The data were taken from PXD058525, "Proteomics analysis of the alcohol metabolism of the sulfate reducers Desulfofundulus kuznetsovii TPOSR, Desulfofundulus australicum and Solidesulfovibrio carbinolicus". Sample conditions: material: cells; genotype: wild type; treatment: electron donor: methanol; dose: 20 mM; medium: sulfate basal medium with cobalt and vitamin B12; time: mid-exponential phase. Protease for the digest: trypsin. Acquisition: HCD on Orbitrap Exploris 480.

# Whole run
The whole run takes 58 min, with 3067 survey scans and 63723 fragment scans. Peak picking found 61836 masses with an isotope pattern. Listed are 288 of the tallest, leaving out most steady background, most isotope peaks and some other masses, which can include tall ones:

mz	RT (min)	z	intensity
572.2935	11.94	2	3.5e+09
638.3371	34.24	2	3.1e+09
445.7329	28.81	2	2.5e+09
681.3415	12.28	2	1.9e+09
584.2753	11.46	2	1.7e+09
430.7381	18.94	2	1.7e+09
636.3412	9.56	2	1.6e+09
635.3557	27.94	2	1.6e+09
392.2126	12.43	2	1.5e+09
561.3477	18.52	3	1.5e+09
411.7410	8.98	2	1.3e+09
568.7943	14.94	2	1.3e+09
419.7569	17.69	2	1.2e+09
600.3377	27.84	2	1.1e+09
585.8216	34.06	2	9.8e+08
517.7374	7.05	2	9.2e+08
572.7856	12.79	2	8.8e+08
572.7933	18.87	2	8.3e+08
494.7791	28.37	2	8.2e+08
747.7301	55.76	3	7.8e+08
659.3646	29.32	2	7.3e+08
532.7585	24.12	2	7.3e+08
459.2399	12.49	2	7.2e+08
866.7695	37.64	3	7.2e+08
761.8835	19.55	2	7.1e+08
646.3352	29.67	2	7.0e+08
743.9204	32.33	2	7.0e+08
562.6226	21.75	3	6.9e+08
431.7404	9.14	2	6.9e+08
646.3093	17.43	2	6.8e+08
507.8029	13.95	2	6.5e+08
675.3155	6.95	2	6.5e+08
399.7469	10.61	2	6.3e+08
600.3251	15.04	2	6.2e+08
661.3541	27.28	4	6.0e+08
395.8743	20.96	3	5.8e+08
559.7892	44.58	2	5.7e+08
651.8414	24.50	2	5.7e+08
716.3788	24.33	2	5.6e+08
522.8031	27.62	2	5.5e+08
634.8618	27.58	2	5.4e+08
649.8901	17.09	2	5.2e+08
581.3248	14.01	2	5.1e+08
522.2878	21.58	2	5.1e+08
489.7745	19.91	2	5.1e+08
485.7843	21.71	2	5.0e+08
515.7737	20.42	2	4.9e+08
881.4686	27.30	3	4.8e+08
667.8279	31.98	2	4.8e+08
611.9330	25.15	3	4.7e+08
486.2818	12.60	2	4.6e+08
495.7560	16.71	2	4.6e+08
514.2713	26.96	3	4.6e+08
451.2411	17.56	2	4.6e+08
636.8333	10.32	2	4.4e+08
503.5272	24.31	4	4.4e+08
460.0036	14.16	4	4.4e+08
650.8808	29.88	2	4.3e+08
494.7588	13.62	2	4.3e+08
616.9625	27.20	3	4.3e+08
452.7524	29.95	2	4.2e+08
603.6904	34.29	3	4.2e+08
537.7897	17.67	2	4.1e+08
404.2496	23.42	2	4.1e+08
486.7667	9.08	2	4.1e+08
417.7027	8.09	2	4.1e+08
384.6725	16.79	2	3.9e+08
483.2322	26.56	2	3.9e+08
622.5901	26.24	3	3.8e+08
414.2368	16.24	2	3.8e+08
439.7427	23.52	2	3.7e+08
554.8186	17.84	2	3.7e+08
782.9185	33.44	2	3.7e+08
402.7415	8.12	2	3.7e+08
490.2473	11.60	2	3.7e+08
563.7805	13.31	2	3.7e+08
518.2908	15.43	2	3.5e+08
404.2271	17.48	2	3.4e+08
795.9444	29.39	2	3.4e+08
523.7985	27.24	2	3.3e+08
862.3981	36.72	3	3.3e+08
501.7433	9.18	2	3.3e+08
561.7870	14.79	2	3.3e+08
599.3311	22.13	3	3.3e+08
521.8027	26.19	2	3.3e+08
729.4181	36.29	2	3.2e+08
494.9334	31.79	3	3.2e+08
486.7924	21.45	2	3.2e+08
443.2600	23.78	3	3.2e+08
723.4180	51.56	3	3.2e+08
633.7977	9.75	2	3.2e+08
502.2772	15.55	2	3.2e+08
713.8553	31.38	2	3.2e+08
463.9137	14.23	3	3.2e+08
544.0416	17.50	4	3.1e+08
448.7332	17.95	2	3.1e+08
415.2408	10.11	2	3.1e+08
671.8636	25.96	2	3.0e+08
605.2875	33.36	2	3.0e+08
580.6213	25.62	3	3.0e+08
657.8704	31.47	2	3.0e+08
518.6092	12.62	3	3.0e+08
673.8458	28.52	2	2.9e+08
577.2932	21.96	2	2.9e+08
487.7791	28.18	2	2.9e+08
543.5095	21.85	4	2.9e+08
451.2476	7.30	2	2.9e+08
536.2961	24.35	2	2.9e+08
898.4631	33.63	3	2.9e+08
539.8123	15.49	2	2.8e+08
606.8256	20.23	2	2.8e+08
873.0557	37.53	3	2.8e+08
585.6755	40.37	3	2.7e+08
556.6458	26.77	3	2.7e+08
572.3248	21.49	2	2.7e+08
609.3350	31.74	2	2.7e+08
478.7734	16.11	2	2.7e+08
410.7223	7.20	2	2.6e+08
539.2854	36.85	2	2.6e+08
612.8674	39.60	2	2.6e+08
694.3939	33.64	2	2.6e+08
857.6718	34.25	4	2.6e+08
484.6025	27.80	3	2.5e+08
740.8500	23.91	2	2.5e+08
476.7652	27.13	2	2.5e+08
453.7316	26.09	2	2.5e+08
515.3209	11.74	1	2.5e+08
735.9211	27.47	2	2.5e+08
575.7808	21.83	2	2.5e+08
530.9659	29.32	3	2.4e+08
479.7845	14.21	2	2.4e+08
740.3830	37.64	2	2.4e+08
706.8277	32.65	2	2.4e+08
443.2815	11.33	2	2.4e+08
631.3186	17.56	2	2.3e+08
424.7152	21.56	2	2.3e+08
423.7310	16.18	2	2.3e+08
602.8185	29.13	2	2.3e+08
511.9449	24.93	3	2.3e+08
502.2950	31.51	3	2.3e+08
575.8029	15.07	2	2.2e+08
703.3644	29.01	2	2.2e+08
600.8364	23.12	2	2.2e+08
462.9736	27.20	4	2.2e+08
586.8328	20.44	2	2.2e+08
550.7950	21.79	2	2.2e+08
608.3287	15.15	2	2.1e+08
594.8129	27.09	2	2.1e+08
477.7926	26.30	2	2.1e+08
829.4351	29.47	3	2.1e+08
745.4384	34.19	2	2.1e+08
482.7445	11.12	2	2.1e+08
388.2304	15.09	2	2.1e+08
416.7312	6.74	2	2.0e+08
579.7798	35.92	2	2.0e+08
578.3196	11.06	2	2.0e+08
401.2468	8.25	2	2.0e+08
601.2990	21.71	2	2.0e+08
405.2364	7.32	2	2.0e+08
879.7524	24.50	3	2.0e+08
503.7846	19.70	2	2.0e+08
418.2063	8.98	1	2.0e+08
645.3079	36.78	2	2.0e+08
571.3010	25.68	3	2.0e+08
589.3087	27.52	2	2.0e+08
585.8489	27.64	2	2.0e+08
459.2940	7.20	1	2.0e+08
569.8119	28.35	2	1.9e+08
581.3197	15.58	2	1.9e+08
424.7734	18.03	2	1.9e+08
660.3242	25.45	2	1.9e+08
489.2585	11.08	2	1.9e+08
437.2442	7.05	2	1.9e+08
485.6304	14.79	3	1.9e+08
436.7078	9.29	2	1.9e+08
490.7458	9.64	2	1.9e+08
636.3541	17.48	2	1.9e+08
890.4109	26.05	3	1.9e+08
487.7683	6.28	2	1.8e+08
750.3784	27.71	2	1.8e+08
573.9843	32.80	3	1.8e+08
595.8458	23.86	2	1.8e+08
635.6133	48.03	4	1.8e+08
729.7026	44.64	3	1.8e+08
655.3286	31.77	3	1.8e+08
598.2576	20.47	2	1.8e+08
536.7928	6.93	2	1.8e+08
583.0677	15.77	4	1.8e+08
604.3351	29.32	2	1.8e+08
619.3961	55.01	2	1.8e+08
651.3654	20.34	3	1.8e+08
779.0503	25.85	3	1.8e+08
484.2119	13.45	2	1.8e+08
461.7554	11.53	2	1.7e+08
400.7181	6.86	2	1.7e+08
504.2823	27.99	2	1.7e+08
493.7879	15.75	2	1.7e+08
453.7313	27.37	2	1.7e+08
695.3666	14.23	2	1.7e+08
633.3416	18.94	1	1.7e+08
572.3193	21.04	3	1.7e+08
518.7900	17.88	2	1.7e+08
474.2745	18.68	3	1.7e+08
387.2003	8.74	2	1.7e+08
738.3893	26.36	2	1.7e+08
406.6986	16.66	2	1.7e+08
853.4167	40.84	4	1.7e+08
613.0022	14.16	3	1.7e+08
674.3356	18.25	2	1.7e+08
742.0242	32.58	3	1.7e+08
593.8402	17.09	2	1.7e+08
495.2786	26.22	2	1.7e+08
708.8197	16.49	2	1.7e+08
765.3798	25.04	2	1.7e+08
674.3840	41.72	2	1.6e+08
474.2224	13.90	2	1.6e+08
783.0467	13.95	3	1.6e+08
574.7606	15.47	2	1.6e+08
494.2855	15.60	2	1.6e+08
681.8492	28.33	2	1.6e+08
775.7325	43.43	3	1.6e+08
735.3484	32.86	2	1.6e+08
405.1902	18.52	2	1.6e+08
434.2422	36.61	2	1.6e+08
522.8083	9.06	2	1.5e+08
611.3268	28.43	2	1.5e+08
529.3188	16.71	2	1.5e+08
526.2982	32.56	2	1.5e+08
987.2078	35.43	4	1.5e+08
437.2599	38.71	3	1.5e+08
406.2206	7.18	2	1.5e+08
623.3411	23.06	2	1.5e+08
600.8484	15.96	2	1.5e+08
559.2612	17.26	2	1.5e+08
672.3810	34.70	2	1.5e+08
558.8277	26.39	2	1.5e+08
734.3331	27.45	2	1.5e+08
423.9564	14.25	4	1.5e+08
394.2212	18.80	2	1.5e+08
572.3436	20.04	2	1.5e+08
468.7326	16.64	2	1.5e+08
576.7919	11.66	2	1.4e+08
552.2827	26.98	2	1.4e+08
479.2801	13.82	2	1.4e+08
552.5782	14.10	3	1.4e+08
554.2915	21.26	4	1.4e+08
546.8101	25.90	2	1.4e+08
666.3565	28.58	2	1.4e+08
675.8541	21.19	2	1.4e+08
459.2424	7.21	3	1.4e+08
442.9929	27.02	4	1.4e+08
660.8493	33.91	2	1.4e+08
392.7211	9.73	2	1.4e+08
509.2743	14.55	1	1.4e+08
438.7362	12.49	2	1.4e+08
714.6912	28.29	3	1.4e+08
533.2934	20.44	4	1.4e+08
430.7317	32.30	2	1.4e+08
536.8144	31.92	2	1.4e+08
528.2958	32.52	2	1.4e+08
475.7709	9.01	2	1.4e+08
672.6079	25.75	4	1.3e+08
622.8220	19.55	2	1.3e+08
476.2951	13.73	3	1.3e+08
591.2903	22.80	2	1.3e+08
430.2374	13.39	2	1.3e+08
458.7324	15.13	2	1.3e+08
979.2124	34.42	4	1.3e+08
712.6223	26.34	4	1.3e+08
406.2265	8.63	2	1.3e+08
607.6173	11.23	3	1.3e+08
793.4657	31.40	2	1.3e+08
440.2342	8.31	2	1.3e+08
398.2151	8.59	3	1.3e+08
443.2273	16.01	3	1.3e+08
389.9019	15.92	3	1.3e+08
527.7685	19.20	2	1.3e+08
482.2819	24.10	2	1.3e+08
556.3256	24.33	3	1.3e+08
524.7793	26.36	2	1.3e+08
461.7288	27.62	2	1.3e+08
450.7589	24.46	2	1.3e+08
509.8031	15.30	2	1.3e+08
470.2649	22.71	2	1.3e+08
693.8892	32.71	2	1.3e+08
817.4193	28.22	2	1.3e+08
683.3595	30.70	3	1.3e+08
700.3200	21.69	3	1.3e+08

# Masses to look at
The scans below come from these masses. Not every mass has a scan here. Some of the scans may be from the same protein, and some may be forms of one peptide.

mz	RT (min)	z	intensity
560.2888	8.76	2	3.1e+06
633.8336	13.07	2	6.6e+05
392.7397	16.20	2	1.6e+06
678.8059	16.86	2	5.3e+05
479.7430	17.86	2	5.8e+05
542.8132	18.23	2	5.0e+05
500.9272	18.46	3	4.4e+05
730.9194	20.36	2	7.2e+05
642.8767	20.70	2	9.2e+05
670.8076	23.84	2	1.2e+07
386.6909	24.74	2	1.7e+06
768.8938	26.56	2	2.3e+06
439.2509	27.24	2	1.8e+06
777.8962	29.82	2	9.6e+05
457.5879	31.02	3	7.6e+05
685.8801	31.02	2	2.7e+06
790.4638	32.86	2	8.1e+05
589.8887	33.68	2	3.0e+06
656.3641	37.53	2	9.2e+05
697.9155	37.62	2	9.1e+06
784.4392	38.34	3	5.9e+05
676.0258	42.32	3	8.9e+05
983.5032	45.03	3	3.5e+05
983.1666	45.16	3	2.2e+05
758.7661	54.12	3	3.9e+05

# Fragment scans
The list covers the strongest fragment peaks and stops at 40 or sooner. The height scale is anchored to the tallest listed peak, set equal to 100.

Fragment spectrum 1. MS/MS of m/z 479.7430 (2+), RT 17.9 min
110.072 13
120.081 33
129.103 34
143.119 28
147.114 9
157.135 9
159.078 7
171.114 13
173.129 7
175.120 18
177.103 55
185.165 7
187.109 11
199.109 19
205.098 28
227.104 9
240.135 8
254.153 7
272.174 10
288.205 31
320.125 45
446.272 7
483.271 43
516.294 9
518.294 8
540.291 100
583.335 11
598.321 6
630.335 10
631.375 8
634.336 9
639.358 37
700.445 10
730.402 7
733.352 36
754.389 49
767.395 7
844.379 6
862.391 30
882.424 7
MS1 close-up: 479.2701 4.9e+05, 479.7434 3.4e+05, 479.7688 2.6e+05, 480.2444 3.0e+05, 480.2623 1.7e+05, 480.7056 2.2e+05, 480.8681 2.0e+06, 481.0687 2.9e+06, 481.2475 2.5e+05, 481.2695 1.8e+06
Ion assignments: 175.120 is y1; 272.174 is y2; 483.271 is y4; 540.291 is y5; 639.358 is y6; 754.389 is y7; 205.098 is b2; 320.125 is b3; 177.103 is a2; 254.153 is VGP internal; 120.081 is F immonium
Candidate: GFDVGPNPR (near certain)
Probable second peptide in the scan: AVASLLDHNAAQAR [z=3] - 171.114 is b2; 516.294 is y5; 630.335 is y6; 767.395 is y7; 882.424 is y8

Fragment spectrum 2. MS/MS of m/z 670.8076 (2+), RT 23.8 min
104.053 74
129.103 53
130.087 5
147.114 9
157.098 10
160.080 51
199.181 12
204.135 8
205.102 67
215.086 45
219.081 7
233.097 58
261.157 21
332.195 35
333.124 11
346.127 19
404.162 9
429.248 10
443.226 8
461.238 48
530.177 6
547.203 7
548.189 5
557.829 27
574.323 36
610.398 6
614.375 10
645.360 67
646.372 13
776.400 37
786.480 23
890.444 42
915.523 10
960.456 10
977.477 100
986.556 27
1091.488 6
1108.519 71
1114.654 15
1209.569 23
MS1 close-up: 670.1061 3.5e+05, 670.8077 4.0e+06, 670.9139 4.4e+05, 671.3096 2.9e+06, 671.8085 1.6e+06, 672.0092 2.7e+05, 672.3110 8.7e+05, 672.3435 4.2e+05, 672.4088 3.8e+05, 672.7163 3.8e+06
Ion assignments: 147.114 is y1; 204.135 is y2; 261.157 is y3; 332.195 is y4; 461.238 is y5; 574.323 is y6; 645.360 is y7; 776.400 is y8; 890.444 is y9; 977.477 is y10; 1108.519 is y11; 1209.569 is y12; 233.097 is b2; 129.103 is y1-H2O; 130.087 is y1-NH3; 443.226 is y5-H2O; 960.456 is y10-NH3; 1091.488 is y11-NH3; 215.086 is b2-H2O; 346.127 is b3-H2O; 547.203 is b5-H2O; 548.189 is b5-NH3; 205.102 is a2; 219.081 is MS internal; 333.124 is MSN internal; 404.162 is SNMA internal; 104.053 is M immonium
Candidate: MTMSNMAIEAGGK (near certain)

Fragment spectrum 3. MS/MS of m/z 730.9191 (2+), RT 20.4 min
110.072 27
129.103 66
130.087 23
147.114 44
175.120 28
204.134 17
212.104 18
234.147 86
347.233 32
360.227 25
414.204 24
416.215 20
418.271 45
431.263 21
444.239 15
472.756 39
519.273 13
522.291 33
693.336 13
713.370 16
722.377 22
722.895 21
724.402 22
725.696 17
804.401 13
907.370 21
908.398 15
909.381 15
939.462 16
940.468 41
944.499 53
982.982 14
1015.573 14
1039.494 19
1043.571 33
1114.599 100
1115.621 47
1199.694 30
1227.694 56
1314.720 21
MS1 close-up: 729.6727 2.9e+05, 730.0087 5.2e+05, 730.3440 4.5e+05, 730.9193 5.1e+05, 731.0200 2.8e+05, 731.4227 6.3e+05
Ion assignments: 147.114 is y1; 234.147 is y2; 347.233 is y3; 418.271 is y4; 724.402 is b7; 444.239 is b8 2+; 944.499 is b9; 472.756 is b9 2+; 1043.571 is b10; 522.291 is b10 2+; 1114.599 is b11; 1227.694 is b12; 1314.720 is b13; 129.103 is y1-H2O; 130.087 is y1-NH3; 1015.573 is a10; 1199.694 is a12
Candidate: RGVPVTNYGVAISK (near certain)

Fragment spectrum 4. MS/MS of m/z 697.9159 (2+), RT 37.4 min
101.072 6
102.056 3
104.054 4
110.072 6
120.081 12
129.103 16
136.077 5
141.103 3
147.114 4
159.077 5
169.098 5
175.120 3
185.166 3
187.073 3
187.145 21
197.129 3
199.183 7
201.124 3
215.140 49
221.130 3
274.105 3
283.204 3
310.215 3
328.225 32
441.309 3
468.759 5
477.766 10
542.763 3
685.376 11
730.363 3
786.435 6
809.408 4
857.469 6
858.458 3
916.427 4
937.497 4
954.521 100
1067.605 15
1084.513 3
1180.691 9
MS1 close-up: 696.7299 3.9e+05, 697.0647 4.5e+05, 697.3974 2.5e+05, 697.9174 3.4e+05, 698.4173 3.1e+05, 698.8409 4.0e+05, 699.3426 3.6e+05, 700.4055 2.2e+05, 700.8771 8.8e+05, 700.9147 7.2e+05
Ion assignments: 175.120 is y1; 685.376 is y5; 786.435 is y6; 857.469 is y7; 954.521 is y8; 477.766 is y8 2+; 1067.605 is y9; 1180.691 is y10; 215.140 is b2; 328.225 is b3; 441.309 is b4; 937.497 is y8-NH3; 468.759 is y8-H2O 2+; 197.129 is b2-H2O; 310.215 is b3-H2O; 187.145 is a2; 141.103 is PA-CO internal; 169.098 is PA internal
Candidate: TIILPATPNIWR (near certain)

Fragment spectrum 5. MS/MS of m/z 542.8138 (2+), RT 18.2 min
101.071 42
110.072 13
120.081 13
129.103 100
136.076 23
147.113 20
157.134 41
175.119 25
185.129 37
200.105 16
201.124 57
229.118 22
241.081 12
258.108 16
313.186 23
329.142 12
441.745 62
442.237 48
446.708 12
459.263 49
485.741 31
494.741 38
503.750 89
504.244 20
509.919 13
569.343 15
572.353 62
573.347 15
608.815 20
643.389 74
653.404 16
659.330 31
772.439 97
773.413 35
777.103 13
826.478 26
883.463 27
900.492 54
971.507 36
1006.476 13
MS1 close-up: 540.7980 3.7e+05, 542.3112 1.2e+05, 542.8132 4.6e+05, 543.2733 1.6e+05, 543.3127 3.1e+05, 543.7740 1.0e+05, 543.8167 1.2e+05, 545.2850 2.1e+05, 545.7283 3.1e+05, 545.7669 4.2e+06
Ion assignments: 175.119 is y1; 459.263 is y4; 572.353 is y5; 643.389 is y6; 772.439 is y7; 900.492 is y8; 185.129 is b2; 313.186 is b3; 442.237 is b4; 883.463 is y8-NH3; 441.745 is y8-H2O 2+; 157.134 is a2; 200.105 is AQ internal; 258.108 is QE internal; 101.071 is Q immonium
Candidate: IAQEALANVR (near certain)

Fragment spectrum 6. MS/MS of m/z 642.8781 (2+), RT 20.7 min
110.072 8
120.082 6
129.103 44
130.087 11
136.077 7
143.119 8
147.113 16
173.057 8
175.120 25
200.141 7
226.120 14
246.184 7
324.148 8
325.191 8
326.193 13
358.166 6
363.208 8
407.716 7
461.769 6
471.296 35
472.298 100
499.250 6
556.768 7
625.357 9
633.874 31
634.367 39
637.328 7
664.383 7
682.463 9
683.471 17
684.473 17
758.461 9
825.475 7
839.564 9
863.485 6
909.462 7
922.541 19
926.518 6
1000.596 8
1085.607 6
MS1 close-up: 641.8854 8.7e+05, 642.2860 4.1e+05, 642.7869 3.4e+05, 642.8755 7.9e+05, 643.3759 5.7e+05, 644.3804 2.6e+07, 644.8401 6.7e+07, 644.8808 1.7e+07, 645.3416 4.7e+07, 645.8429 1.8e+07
Ion assignments: 175.120 is y1; 758.461 is y8; 1000.596 is y10; 926.518 is b9; 909.462 is b9-NH3; 633.874 is prec-H2O 2+; 634.367 is prec-NH3 2+
Candidate: QRLEAASGLLAR (toss-up)

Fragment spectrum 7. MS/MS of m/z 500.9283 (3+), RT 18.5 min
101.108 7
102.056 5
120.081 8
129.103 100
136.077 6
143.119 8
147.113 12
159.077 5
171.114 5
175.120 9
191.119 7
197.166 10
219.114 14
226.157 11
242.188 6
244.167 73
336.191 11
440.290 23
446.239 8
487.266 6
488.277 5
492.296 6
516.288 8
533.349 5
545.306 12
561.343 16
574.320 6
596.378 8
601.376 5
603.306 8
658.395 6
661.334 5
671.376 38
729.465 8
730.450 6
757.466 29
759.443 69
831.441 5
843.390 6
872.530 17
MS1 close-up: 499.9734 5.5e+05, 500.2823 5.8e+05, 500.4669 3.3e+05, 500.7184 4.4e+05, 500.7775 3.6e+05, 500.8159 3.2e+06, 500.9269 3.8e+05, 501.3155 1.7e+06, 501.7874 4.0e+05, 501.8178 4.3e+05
Ion assignments: 175.120 is y1; 446.239 is y4; 545.306 is y5; 658.395 is y6; 843.390 is b8; 101.108 is K immonium; 102.056 is E immonium
Candidate: AGEEKAQEIVEAAR (very likely)
Probable second peptide in the scan: KIYGVPVPK [z=2] - 147.113 is y1; 242.188 is b2; 244.167 is y2; 440.290 is y4; 561.343 is b5; 596.378 is y6; 757.466 is b7; 759.443 is y7; 872.530 is y8

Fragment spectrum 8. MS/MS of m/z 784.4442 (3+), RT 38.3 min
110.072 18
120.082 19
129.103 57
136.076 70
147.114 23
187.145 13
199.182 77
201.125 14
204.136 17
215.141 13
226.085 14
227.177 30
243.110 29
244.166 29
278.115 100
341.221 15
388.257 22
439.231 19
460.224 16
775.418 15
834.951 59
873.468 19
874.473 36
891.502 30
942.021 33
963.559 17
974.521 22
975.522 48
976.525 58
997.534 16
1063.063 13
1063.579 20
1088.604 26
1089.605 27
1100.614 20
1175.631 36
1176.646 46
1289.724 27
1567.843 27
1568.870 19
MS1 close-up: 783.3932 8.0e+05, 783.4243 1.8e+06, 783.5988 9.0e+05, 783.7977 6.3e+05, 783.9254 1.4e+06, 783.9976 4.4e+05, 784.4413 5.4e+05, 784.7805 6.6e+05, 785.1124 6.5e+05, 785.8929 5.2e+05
Ion assignments: 147.114 is y1; 204.136 is y3 2+; 963.559 is y8; 1100.614 is y9; 1567.843 is y13; 834.951 is y14 2+; 891.502 is y15 2+; 942.021 is y16 2+; 1063.063 is y18 2+; 227.177 is b2; 341.221 is b3; 129.103 is y1-H2O; 775.418 is y13-H2O 2+; 997.534 is y17-NH3 2+; 199.182 is a2; 110.072 is H immonium; 120.082 is F immonium
Candidate: IINQTITPEIQHSLVQEFIK (near certain)

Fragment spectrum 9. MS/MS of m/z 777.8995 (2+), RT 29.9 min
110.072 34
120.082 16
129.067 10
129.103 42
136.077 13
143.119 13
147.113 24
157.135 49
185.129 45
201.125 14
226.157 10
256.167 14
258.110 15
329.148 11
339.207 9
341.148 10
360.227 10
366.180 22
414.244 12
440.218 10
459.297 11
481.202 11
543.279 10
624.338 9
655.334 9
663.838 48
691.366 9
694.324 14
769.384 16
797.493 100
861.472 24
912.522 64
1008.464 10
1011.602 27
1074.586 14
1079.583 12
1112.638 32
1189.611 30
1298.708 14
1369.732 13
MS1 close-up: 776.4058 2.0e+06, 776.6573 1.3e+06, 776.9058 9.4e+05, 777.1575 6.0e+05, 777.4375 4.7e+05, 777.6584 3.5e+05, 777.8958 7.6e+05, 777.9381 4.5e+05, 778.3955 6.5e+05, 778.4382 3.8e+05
Ion assignments: 147.113 is y1; 861.472 is y8; 1074.586 is y10; 1189.611 is y11; 663.838 is y12 2+; 366.180 is b3; 481.202 is b4; 694.324 is b6; 129.103 is y1-H2O; 655.334 is y12-NH3 2+; 201.125 is a2; 769.384 is prec-NH3 2+; 329.148 is DNV internal; 110.072 is H immonium
Candidate: DLHDNVAQDLSSLK (very likely)

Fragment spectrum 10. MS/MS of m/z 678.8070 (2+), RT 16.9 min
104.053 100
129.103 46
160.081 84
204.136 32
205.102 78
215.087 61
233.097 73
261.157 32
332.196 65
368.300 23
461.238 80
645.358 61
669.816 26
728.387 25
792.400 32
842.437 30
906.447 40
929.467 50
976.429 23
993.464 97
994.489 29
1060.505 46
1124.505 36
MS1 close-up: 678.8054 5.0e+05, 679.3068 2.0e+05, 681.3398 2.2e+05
Compared with scan 2, this peptide measures about 16.00 Da heavier. Recurring here: that scan's b2, y2, y3, y4, y5 and y7. Shifted by that mass: scan 2's y8 to 792.400, y9 to 906.447, y10 to 993.464, y11 to 1124.505.
Ion assignments: 204.136 is y2; 261.157 is y3; 332.196 is y4; 461.238 is y5; 645.358 is y7; 792.400 is y8; 906.447 is y9; 993.464 is y10; 1124.505 is y11; 233.097 is b2; 129.103 is y1-H2O; 842.437 is y9-CH4SO; 976.429 is y10-NH3; 215.087 is b2-H2O; 205.102 is a2; 104.053 is M immonium
Candidate: MTMSNM(ox)AIEAGGK (near certain)

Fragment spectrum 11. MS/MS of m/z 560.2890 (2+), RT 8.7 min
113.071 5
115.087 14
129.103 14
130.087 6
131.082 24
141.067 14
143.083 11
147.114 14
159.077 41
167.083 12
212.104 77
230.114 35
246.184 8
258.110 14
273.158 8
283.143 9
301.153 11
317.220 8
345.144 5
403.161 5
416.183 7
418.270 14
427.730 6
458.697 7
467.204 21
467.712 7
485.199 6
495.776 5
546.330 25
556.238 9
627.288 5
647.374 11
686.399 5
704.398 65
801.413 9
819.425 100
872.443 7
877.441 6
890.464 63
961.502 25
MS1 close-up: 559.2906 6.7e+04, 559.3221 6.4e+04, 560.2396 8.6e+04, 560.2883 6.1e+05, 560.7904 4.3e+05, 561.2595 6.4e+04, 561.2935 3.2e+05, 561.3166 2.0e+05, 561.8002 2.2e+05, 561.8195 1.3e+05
Ion assignments: 147.114 is y1; 246.184 is y2; 317.220 is y3; 418.270 is y4; 546.330 is y6; 647.374 is y7; 704.398 is y8; 819.425 is y9; 890.464 is y10; 961.502 is y11; 159.077 is b2; 230.114 is b3; 301.153 is b4; 416.183 is b5; 129.103 is y1-H2O; 130.087 is y1-NH3; 801.413 is y9-H2O; 141.067 is b2-H2O; 212.104 is b3-H2O; 283.143 is b4-H2O; 556.238 is b7-H2O; 131.082 is a2; 273.158 is a4; 115.087 is AA-CO internal; 143.083 is AA internal; 258.110 is AAD internal; 345.144 is SAAD internal
Candidate: ASAADGTGATAVK (near certain)

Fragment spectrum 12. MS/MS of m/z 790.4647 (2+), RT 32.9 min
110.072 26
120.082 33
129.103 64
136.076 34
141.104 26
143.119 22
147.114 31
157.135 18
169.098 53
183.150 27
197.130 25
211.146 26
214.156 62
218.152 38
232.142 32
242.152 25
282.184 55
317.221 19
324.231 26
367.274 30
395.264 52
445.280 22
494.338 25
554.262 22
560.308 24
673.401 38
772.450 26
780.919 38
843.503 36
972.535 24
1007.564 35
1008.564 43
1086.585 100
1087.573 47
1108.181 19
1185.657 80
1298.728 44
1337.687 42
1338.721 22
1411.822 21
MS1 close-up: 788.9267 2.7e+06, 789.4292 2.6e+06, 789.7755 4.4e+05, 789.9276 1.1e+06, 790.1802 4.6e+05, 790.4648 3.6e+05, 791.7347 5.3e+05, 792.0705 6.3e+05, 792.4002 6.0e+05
Ion assignments: 147.114 is y1; 218.152 is y2; 317.221 is y3; 445.280 is y4; 560.308 is y5; 673.401 is y6; 772.450 is y7; 843.503 is y8; 972.535 is y9; 1086.585 is y10; 1185.657 is y11; 1298.728 is y12; 1411.822 is y13; 169.098 is b2; 282.184 is b3; 395.264 is b4; 494.338 is b5; 129.103 is y1-H2O; 141.104 is a2; 367.274 is a4; 183.150 is PI-CO internal; 211.146 is PI internal; 324.231 is PIL internal
Candidate: APILVNEAVIDQVAK (near certain)

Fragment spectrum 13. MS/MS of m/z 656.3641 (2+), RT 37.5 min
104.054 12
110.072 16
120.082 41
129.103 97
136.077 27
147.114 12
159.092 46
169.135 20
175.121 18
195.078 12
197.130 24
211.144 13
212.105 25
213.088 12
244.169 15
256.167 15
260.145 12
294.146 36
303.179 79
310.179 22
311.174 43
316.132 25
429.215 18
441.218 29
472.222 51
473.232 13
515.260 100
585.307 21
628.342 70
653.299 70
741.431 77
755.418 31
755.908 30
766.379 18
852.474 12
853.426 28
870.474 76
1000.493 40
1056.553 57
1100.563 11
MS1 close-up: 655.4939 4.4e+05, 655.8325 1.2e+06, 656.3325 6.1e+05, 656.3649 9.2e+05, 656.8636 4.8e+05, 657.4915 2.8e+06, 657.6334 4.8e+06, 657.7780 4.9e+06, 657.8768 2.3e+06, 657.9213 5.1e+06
Ion assignments: 175.121 is y1; 303.179 is y2; 515.260 is y4; 628.342 is y5; 741.431 is y6; 870.474 is y7; 1056.553 is y8; 256.167 is b3; 129.103 is a2; 211.144 is LP internal; 213.088 is PD internal; 316.132 is WE internal; 429.215 is WEL internal; 472.222 is GVWE internal; 159.092 is W immonium
Candidate: VGVWELLPDQR (near certain)
Probable second peptide in the scan: NPVFSLPDMKY [z=2] - 212.105 is b2; 310.179 is y2; 311.174 is b3; 441.218 is y3; 653.299 is y5; 755.418 is b7; 766.379 is y6; 1000.493 is y8

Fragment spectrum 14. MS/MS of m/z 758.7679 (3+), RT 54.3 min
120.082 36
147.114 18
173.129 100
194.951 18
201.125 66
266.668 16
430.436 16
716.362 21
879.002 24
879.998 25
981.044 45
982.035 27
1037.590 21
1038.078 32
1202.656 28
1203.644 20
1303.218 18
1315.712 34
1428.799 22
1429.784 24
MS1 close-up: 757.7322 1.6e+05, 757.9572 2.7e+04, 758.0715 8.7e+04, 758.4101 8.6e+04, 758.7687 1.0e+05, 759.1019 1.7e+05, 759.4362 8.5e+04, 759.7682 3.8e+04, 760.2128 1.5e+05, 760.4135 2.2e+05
Ion assignments: 147.114 is y1; 1202.656 is y11; 1315.712 is y12; 1428.799 is y13; 879.002 is y17 2+; 981.044 is y19 2+; 1037.590 is y20 2+; 201.125 is b2; 173.129 is a2; 120.082 is F immonium
Candidate: SIIGFGTAVILEDEAEKLAGLK (very likely)

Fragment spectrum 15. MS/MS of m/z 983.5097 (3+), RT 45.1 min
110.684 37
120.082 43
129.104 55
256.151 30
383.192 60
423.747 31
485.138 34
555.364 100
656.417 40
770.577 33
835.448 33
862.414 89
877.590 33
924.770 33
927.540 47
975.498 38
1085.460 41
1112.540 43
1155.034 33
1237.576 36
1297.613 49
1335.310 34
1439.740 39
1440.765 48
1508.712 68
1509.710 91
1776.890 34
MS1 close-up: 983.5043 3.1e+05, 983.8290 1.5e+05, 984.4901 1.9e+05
Ion assignments: 555.364 is y5; 656.417 is y6; 927.540 is y9; 1440.765 is y14; 862.414 is b8; 975.498 is b9; 1508.712 is b14; 120.082 is F immonium; 1509.710 is b14 13C
Candidate: RYDAAEGVLFDAAEPVADMAQ(deam)ATPGLLR (toss-up); RYDAAEGVLFDAAEPVADMAQATPGLLR picked at isotope +1 (long shot)
The 1 Da shift has two readings: isotope or deamidation.

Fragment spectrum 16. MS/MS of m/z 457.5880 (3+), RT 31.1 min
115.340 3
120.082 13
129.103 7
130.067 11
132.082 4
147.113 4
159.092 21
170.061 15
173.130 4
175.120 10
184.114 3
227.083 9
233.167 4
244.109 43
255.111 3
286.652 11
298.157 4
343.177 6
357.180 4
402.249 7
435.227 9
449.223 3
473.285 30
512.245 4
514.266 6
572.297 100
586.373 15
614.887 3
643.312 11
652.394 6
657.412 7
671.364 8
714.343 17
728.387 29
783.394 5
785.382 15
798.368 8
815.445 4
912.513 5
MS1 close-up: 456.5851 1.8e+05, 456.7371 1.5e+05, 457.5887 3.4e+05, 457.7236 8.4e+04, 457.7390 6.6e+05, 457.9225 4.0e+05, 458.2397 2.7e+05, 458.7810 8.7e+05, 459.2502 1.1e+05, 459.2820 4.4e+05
Ion assignments: 175.120 is y1; 402.249 is y3; 473.285 is y4; 586.373 is y5; 657.412 is y6; 514.266 is b4; 643.312 is b5; 714.343 is b6; 785.382 is b7; 255.111 is b2-NH3
Candidate: DRELEAALANLR (near certain)

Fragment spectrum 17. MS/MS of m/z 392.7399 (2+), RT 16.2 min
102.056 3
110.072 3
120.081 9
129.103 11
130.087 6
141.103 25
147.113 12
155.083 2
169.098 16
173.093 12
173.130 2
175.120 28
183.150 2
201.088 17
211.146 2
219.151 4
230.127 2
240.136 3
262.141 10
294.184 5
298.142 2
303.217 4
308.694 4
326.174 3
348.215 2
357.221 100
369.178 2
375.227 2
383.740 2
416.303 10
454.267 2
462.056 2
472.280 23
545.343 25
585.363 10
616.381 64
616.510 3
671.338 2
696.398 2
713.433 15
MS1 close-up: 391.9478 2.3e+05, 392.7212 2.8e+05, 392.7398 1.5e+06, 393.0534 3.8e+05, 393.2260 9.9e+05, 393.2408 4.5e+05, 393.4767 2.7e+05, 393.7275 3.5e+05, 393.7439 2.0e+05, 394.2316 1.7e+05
Ion assignments: 175.120 is y1; 416.303 is y3; 545.343 is y4; 616.381 is y5; 308.694 is y5 2+; 713.433 is y6; 357.221 is y6 2+; 169.098 is b2; 240.136 is b3; 369.178 is b4; 348.215 is y6-H2O 2+; 141.103 is a2; 173.093 is AE-CO internal; 201.088 is AE internal; 298.142 is PAE internal; 102.056 is E immonium
Candidate: APAEKLR (likely)

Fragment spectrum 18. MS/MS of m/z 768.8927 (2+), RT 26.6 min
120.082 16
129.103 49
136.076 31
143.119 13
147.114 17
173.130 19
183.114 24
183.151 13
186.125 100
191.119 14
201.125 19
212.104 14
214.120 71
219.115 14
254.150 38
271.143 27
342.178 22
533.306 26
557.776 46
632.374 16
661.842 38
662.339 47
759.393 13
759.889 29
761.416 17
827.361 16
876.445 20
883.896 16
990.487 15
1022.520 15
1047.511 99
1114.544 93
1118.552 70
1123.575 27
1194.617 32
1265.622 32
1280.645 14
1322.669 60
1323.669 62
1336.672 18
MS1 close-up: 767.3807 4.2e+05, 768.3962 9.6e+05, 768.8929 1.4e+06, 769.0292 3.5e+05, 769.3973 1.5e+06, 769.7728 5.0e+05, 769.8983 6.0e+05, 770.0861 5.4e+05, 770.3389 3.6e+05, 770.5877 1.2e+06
Ion assignments: 533.306 is y5; 632.374 is y6; 761.416 is y7; 876.445 is y8; 990.487 is y9; 1047.511 is y10; 1118.552 is y11; 1265.622 is y12; 1336.672 is y13; 201.125 is b2; 183.114 is b2-H2O; 254.150 is b3-H2O; 173.130 is a2; 759.889 is prec-H2O 2+; 120.082 is F immonium
Candidate: VTAFAGNDEVSALSR (near certain)

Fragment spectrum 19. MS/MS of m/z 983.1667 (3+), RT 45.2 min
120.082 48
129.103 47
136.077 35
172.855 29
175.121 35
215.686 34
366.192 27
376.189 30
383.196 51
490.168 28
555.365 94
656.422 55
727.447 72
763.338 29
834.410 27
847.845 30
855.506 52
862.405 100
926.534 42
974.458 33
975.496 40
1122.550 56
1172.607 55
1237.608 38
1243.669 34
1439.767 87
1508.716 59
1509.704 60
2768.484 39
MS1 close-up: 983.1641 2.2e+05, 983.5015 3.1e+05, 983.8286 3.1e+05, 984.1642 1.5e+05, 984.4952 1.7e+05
Ion assignments: 175.121 is y1; 555.365 is y5; 656.422 is y6; 727.447 is y7; 855.506 is y8; 926.534 is y9; 1172.607 is y11; 1243.669 is y12; 1439.767 is y14; 763.338 is b7; 862.405 is b8; 975.496 is b9; 1122.550 is b10; 1237.608 is b11; 1508.716 is b14; 834.410 is a8; 376.189 is LFD internal; 383.196 is PVAD internal; 120.082 is F immonium; 136.077 is Y immonium
Candidate: RYDAAEGVLFDAAEPVADMAQATPGLLR (near certain)

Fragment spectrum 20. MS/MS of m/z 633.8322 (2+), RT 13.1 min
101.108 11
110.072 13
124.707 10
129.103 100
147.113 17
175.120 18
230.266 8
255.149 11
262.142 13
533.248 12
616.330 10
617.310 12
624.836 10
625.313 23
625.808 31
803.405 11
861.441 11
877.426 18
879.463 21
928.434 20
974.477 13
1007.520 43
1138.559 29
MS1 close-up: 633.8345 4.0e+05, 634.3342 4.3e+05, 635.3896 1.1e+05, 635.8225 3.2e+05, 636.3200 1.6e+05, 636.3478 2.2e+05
Ion assignments: 147.113 is y1; 262.142 is y2; 879.463 is y8; 1007.520 is y10; 1138.559 is y11; 877.426 is b9; 129.103 is y1-H2O; 861.441 is y8-H2O; 101.108 is a1; 625.313 is prec-NH3 2+
Candidate: KMGAAGVFDKDK (near certain)

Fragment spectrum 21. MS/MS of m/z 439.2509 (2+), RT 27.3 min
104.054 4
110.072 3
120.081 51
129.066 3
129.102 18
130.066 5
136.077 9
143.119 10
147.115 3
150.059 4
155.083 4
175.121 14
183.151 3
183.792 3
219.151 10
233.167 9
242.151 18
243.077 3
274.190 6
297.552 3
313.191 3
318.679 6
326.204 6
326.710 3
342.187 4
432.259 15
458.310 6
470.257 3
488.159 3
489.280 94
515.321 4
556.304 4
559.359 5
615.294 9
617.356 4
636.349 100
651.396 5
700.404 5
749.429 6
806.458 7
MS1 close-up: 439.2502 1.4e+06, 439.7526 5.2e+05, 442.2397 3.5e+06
Ion assignments: 175.121 is y1; 432.259 is y4; 489.280 is y5; 636.349 is y6; 318.679 is y6 2+; 749.429 is y7; 806.458 is y8; 129.066 is b2; 242.151 is b3; 120.081 is F immonium
Candidate: AGLFGGSLR (near certain)

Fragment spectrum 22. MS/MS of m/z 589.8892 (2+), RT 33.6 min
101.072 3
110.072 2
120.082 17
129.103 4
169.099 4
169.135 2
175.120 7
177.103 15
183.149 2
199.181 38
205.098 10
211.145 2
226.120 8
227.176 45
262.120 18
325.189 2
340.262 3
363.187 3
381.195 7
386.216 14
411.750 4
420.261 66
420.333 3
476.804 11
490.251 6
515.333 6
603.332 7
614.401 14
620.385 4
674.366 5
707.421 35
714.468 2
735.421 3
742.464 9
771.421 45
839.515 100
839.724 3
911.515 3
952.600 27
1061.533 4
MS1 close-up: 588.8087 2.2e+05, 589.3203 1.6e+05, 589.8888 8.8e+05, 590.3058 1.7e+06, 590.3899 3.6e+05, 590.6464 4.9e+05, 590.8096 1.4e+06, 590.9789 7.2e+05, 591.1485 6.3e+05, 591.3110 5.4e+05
Ion assignments: 175.120 is y1; 515.333 is y4; 614.401 is y5; 742.464 is y6; 839.515 is y7; 420.261 is y7 2+; 952.600 is y8; 476.804 is y8 2+; 227.176 is b2; 340.262 is b3; 411.750 is y7-NH3 2+; 199.181 is a2; 183.149 is LP-CO internal; 211.145 is LP internal; 226.120 is PQ internal; 325.189 is PQV internal; 101.072 is Q immonium
Candidate: LILPQVQVLR (near certain)
Probable second peptide in the scan: GFGFPALAM(ox)PR [z=2] - 205.098 is b2; 262.120 is b3; 603.332 is y5; 674.366 is y6; 771.421 is y7

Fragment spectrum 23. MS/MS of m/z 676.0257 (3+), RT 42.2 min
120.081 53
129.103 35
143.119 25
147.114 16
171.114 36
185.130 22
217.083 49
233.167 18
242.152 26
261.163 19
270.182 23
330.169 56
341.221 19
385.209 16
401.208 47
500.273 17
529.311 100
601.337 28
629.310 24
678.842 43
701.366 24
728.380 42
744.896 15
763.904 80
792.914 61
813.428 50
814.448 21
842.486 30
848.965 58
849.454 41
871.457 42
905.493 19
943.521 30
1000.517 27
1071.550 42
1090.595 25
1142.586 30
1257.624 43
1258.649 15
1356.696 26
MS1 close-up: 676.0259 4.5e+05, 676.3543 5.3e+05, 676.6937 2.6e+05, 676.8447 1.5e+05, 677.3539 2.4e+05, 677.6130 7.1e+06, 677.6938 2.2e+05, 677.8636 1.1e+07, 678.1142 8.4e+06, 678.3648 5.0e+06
Ion assignments: 147.114 is y1; 529.311 is y4; 701.366 is y6; 814.448 is y7; 871.457 is y8; 1000.517 is y9; 1071.550 is y10; 1142.586 is y11; 1257.624 is y12; 629.310 is y12 2+; 1356.696 is y13; 678.842 is y13 2+; 728.380 is y14 2+; 763.904 is y15 2+; 813.428 is y16 2+; 848.965 is y17 2+; 905.493 is y18 2+; 217.083 is b2; 330.169 is b3; 401.208 is b4; 500.273 is b5; 129.103 is y1-H2O; 143.119 is AV-CO internal; 171.114 is AV internal; 185.130 is IA internal; 242.152 is AVA internal; 270.182 is VAV internal; 341.221 is AVAV internal; 385.209 is AVVD internal
Candidate: TDIAVAVVDAAEGLGDPERK (near certain)

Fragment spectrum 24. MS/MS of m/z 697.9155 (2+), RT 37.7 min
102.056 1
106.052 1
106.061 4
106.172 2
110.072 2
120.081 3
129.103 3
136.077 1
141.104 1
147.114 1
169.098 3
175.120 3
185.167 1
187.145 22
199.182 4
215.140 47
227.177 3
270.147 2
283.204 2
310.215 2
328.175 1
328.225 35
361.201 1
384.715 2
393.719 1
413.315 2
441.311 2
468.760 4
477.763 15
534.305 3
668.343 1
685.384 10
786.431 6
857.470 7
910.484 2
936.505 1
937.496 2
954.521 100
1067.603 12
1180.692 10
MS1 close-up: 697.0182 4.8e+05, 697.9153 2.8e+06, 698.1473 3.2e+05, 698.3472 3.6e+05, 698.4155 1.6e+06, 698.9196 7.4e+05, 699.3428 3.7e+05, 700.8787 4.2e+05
The same precursor as scan 4 and at about the same time. Shared peaks include scan 4's y1, y5, y6, y7, y8, y8 2+, y9 and y10.
Ion assignments: 175.120 is y1; 361.201 is y2; 685.384 is y5; 786.431 is y6; 393.719 is y6 2+; 857.470 is y7; 954.521 is y8; 477.763 is y8 2+; 1067.603 is y9; 534.305 is y9 2+; 1180.692 is y10; 215.140 is b2; 328.225 is b3; 441.311 is b4; 384.715 is y6-H2O 2+; 936.505 is y8-H2O; 937.496 is y8-NH3; 468.760 is y8-H2O 2+; 310.215 is b3-H2O; 187.145 is a2; 413.315 is a4; 141.104 is PA-CO internal; 169.098 is PA internal; 199.182 is II-CO internal; 227.177 is II internal; 270.147 is PAT internal
Candidate: TIILPATPNIWR (near certain)

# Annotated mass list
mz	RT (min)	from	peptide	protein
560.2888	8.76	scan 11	ASAADGTGATAVK	hydF
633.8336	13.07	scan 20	KMGAAGVFDKDK	leuC
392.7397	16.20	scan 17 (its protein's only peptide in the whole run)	APAEKLR (uncertain)	Uncharacterized protein (A0A6N7IQJ2), if the peptide is right (rests on one peptide)
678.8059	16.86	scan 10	MTMSNM(ox)AIEAGGK	leuC
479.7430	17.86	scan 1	GFDVGPNPR	Histidine kinase (A0A4P6HLT6)
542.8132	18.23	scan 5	IAQEALANVR	Histidine kinase (A0A4P6HLT6)
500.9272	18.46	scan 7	AGEEKAQEIVEAAR	atpF
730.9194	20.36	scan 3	RGVPVTNYGVAISK	hydF
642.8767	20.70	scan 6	QRLEAASGLLAR (only a guess)	Histidine kinase (A0A4P6HLT6), if the peptide is right
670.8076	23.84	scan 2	MTMSNMAIEAGGK	leuC
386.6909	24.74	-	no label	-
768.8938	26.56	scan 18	VTAFAGNDEVSALSR	Histidine kinase (A0A4P6HLT6)
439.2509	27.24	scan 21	AGLFGGSLR	Histidine kinase (A0A4P6HLT6)
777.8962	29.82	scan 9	DLHDNVAQDLSSLK	Histidine kinase (A0A4P6HLT6)
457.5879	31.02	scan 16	DRELEAALANLR	hydF
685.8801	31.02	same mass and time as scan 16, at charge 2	DRELEAALANLR	hydF
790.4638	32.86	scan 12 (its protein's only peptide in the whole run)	APILVNEAVIDQVAK	Bifunctional nuclease family protein (A0A4P6HJ74) (rests on one peptide)
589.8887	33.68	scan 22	LILPQVQVLR	hydF
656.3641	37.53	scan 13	VGVWELLPDQR	Histidine kinase (A0A4P6HLT6)
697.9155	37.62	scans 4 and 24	TIILPATPNIWR	leuC
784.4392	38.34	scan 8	IINQTITPEIQHSLVQEFIK	atpF
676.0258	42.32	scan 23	TDIAVAVVDAAEGLGDPERK	hydF
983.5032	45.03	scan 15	RYDAAEGVLFDAAEPVADMAQ(deam)ATPGLLR (uncertain)	Histidine kinase (A0A4P6HLT6)
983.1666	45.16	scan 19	RYDAAEGVLFDAAEPVADMAQATPGLLR	Histidine kinase (A0A4P6HLT6)
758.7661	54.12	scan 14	SIIGFGTAVILEDEAEKLAGLK	Pyridoxamine 5'-phosphate oxidase family protein (A0A4P6HRD3)

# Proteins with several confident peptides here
- Scans 1, 5, 9, 13, 15, 18, 19 and 21: 7 peptides of Histidine kinase (C3Y92_13400, A0A4P6HLT6, Solidesulfovibrio carbinolicus). These scans cover residues 116-143, 321-335, 360-370, 492-505, 599-608, 637-645 and 665-673 of its 704 residues. Scan 6 may belong here too.
- Scans 2, 4, 10, 20 and 24: 3 peptides of 3-isopropylmalate dehydratase large subunit (leuC, A0A4P6HQ03, Solidesulfovibrio carbinolicus). These scans cover residues 48-59, 212-224 and 326-337 of its 419 residues.
- Scans 3, 11, 16, 22 and 23: 5 peptides of [FeFe] hydrogenase H-cluster maturation GTPase HydF (hydF, A0A4P6HGB8, Solidesulfovibrio carbinolicus). These scans cover residues 94-113, 155-167, 210-219, 233-244 and 378-391 of its 405 residues.
- Scans 7 and 8: 2 peptides of ATP synthase subunit b (atpF, A0A1M6HP03, Desulfofundulus thermosubterraneus). These scans cover residues 85-98 and 138-157 of its 164 residues.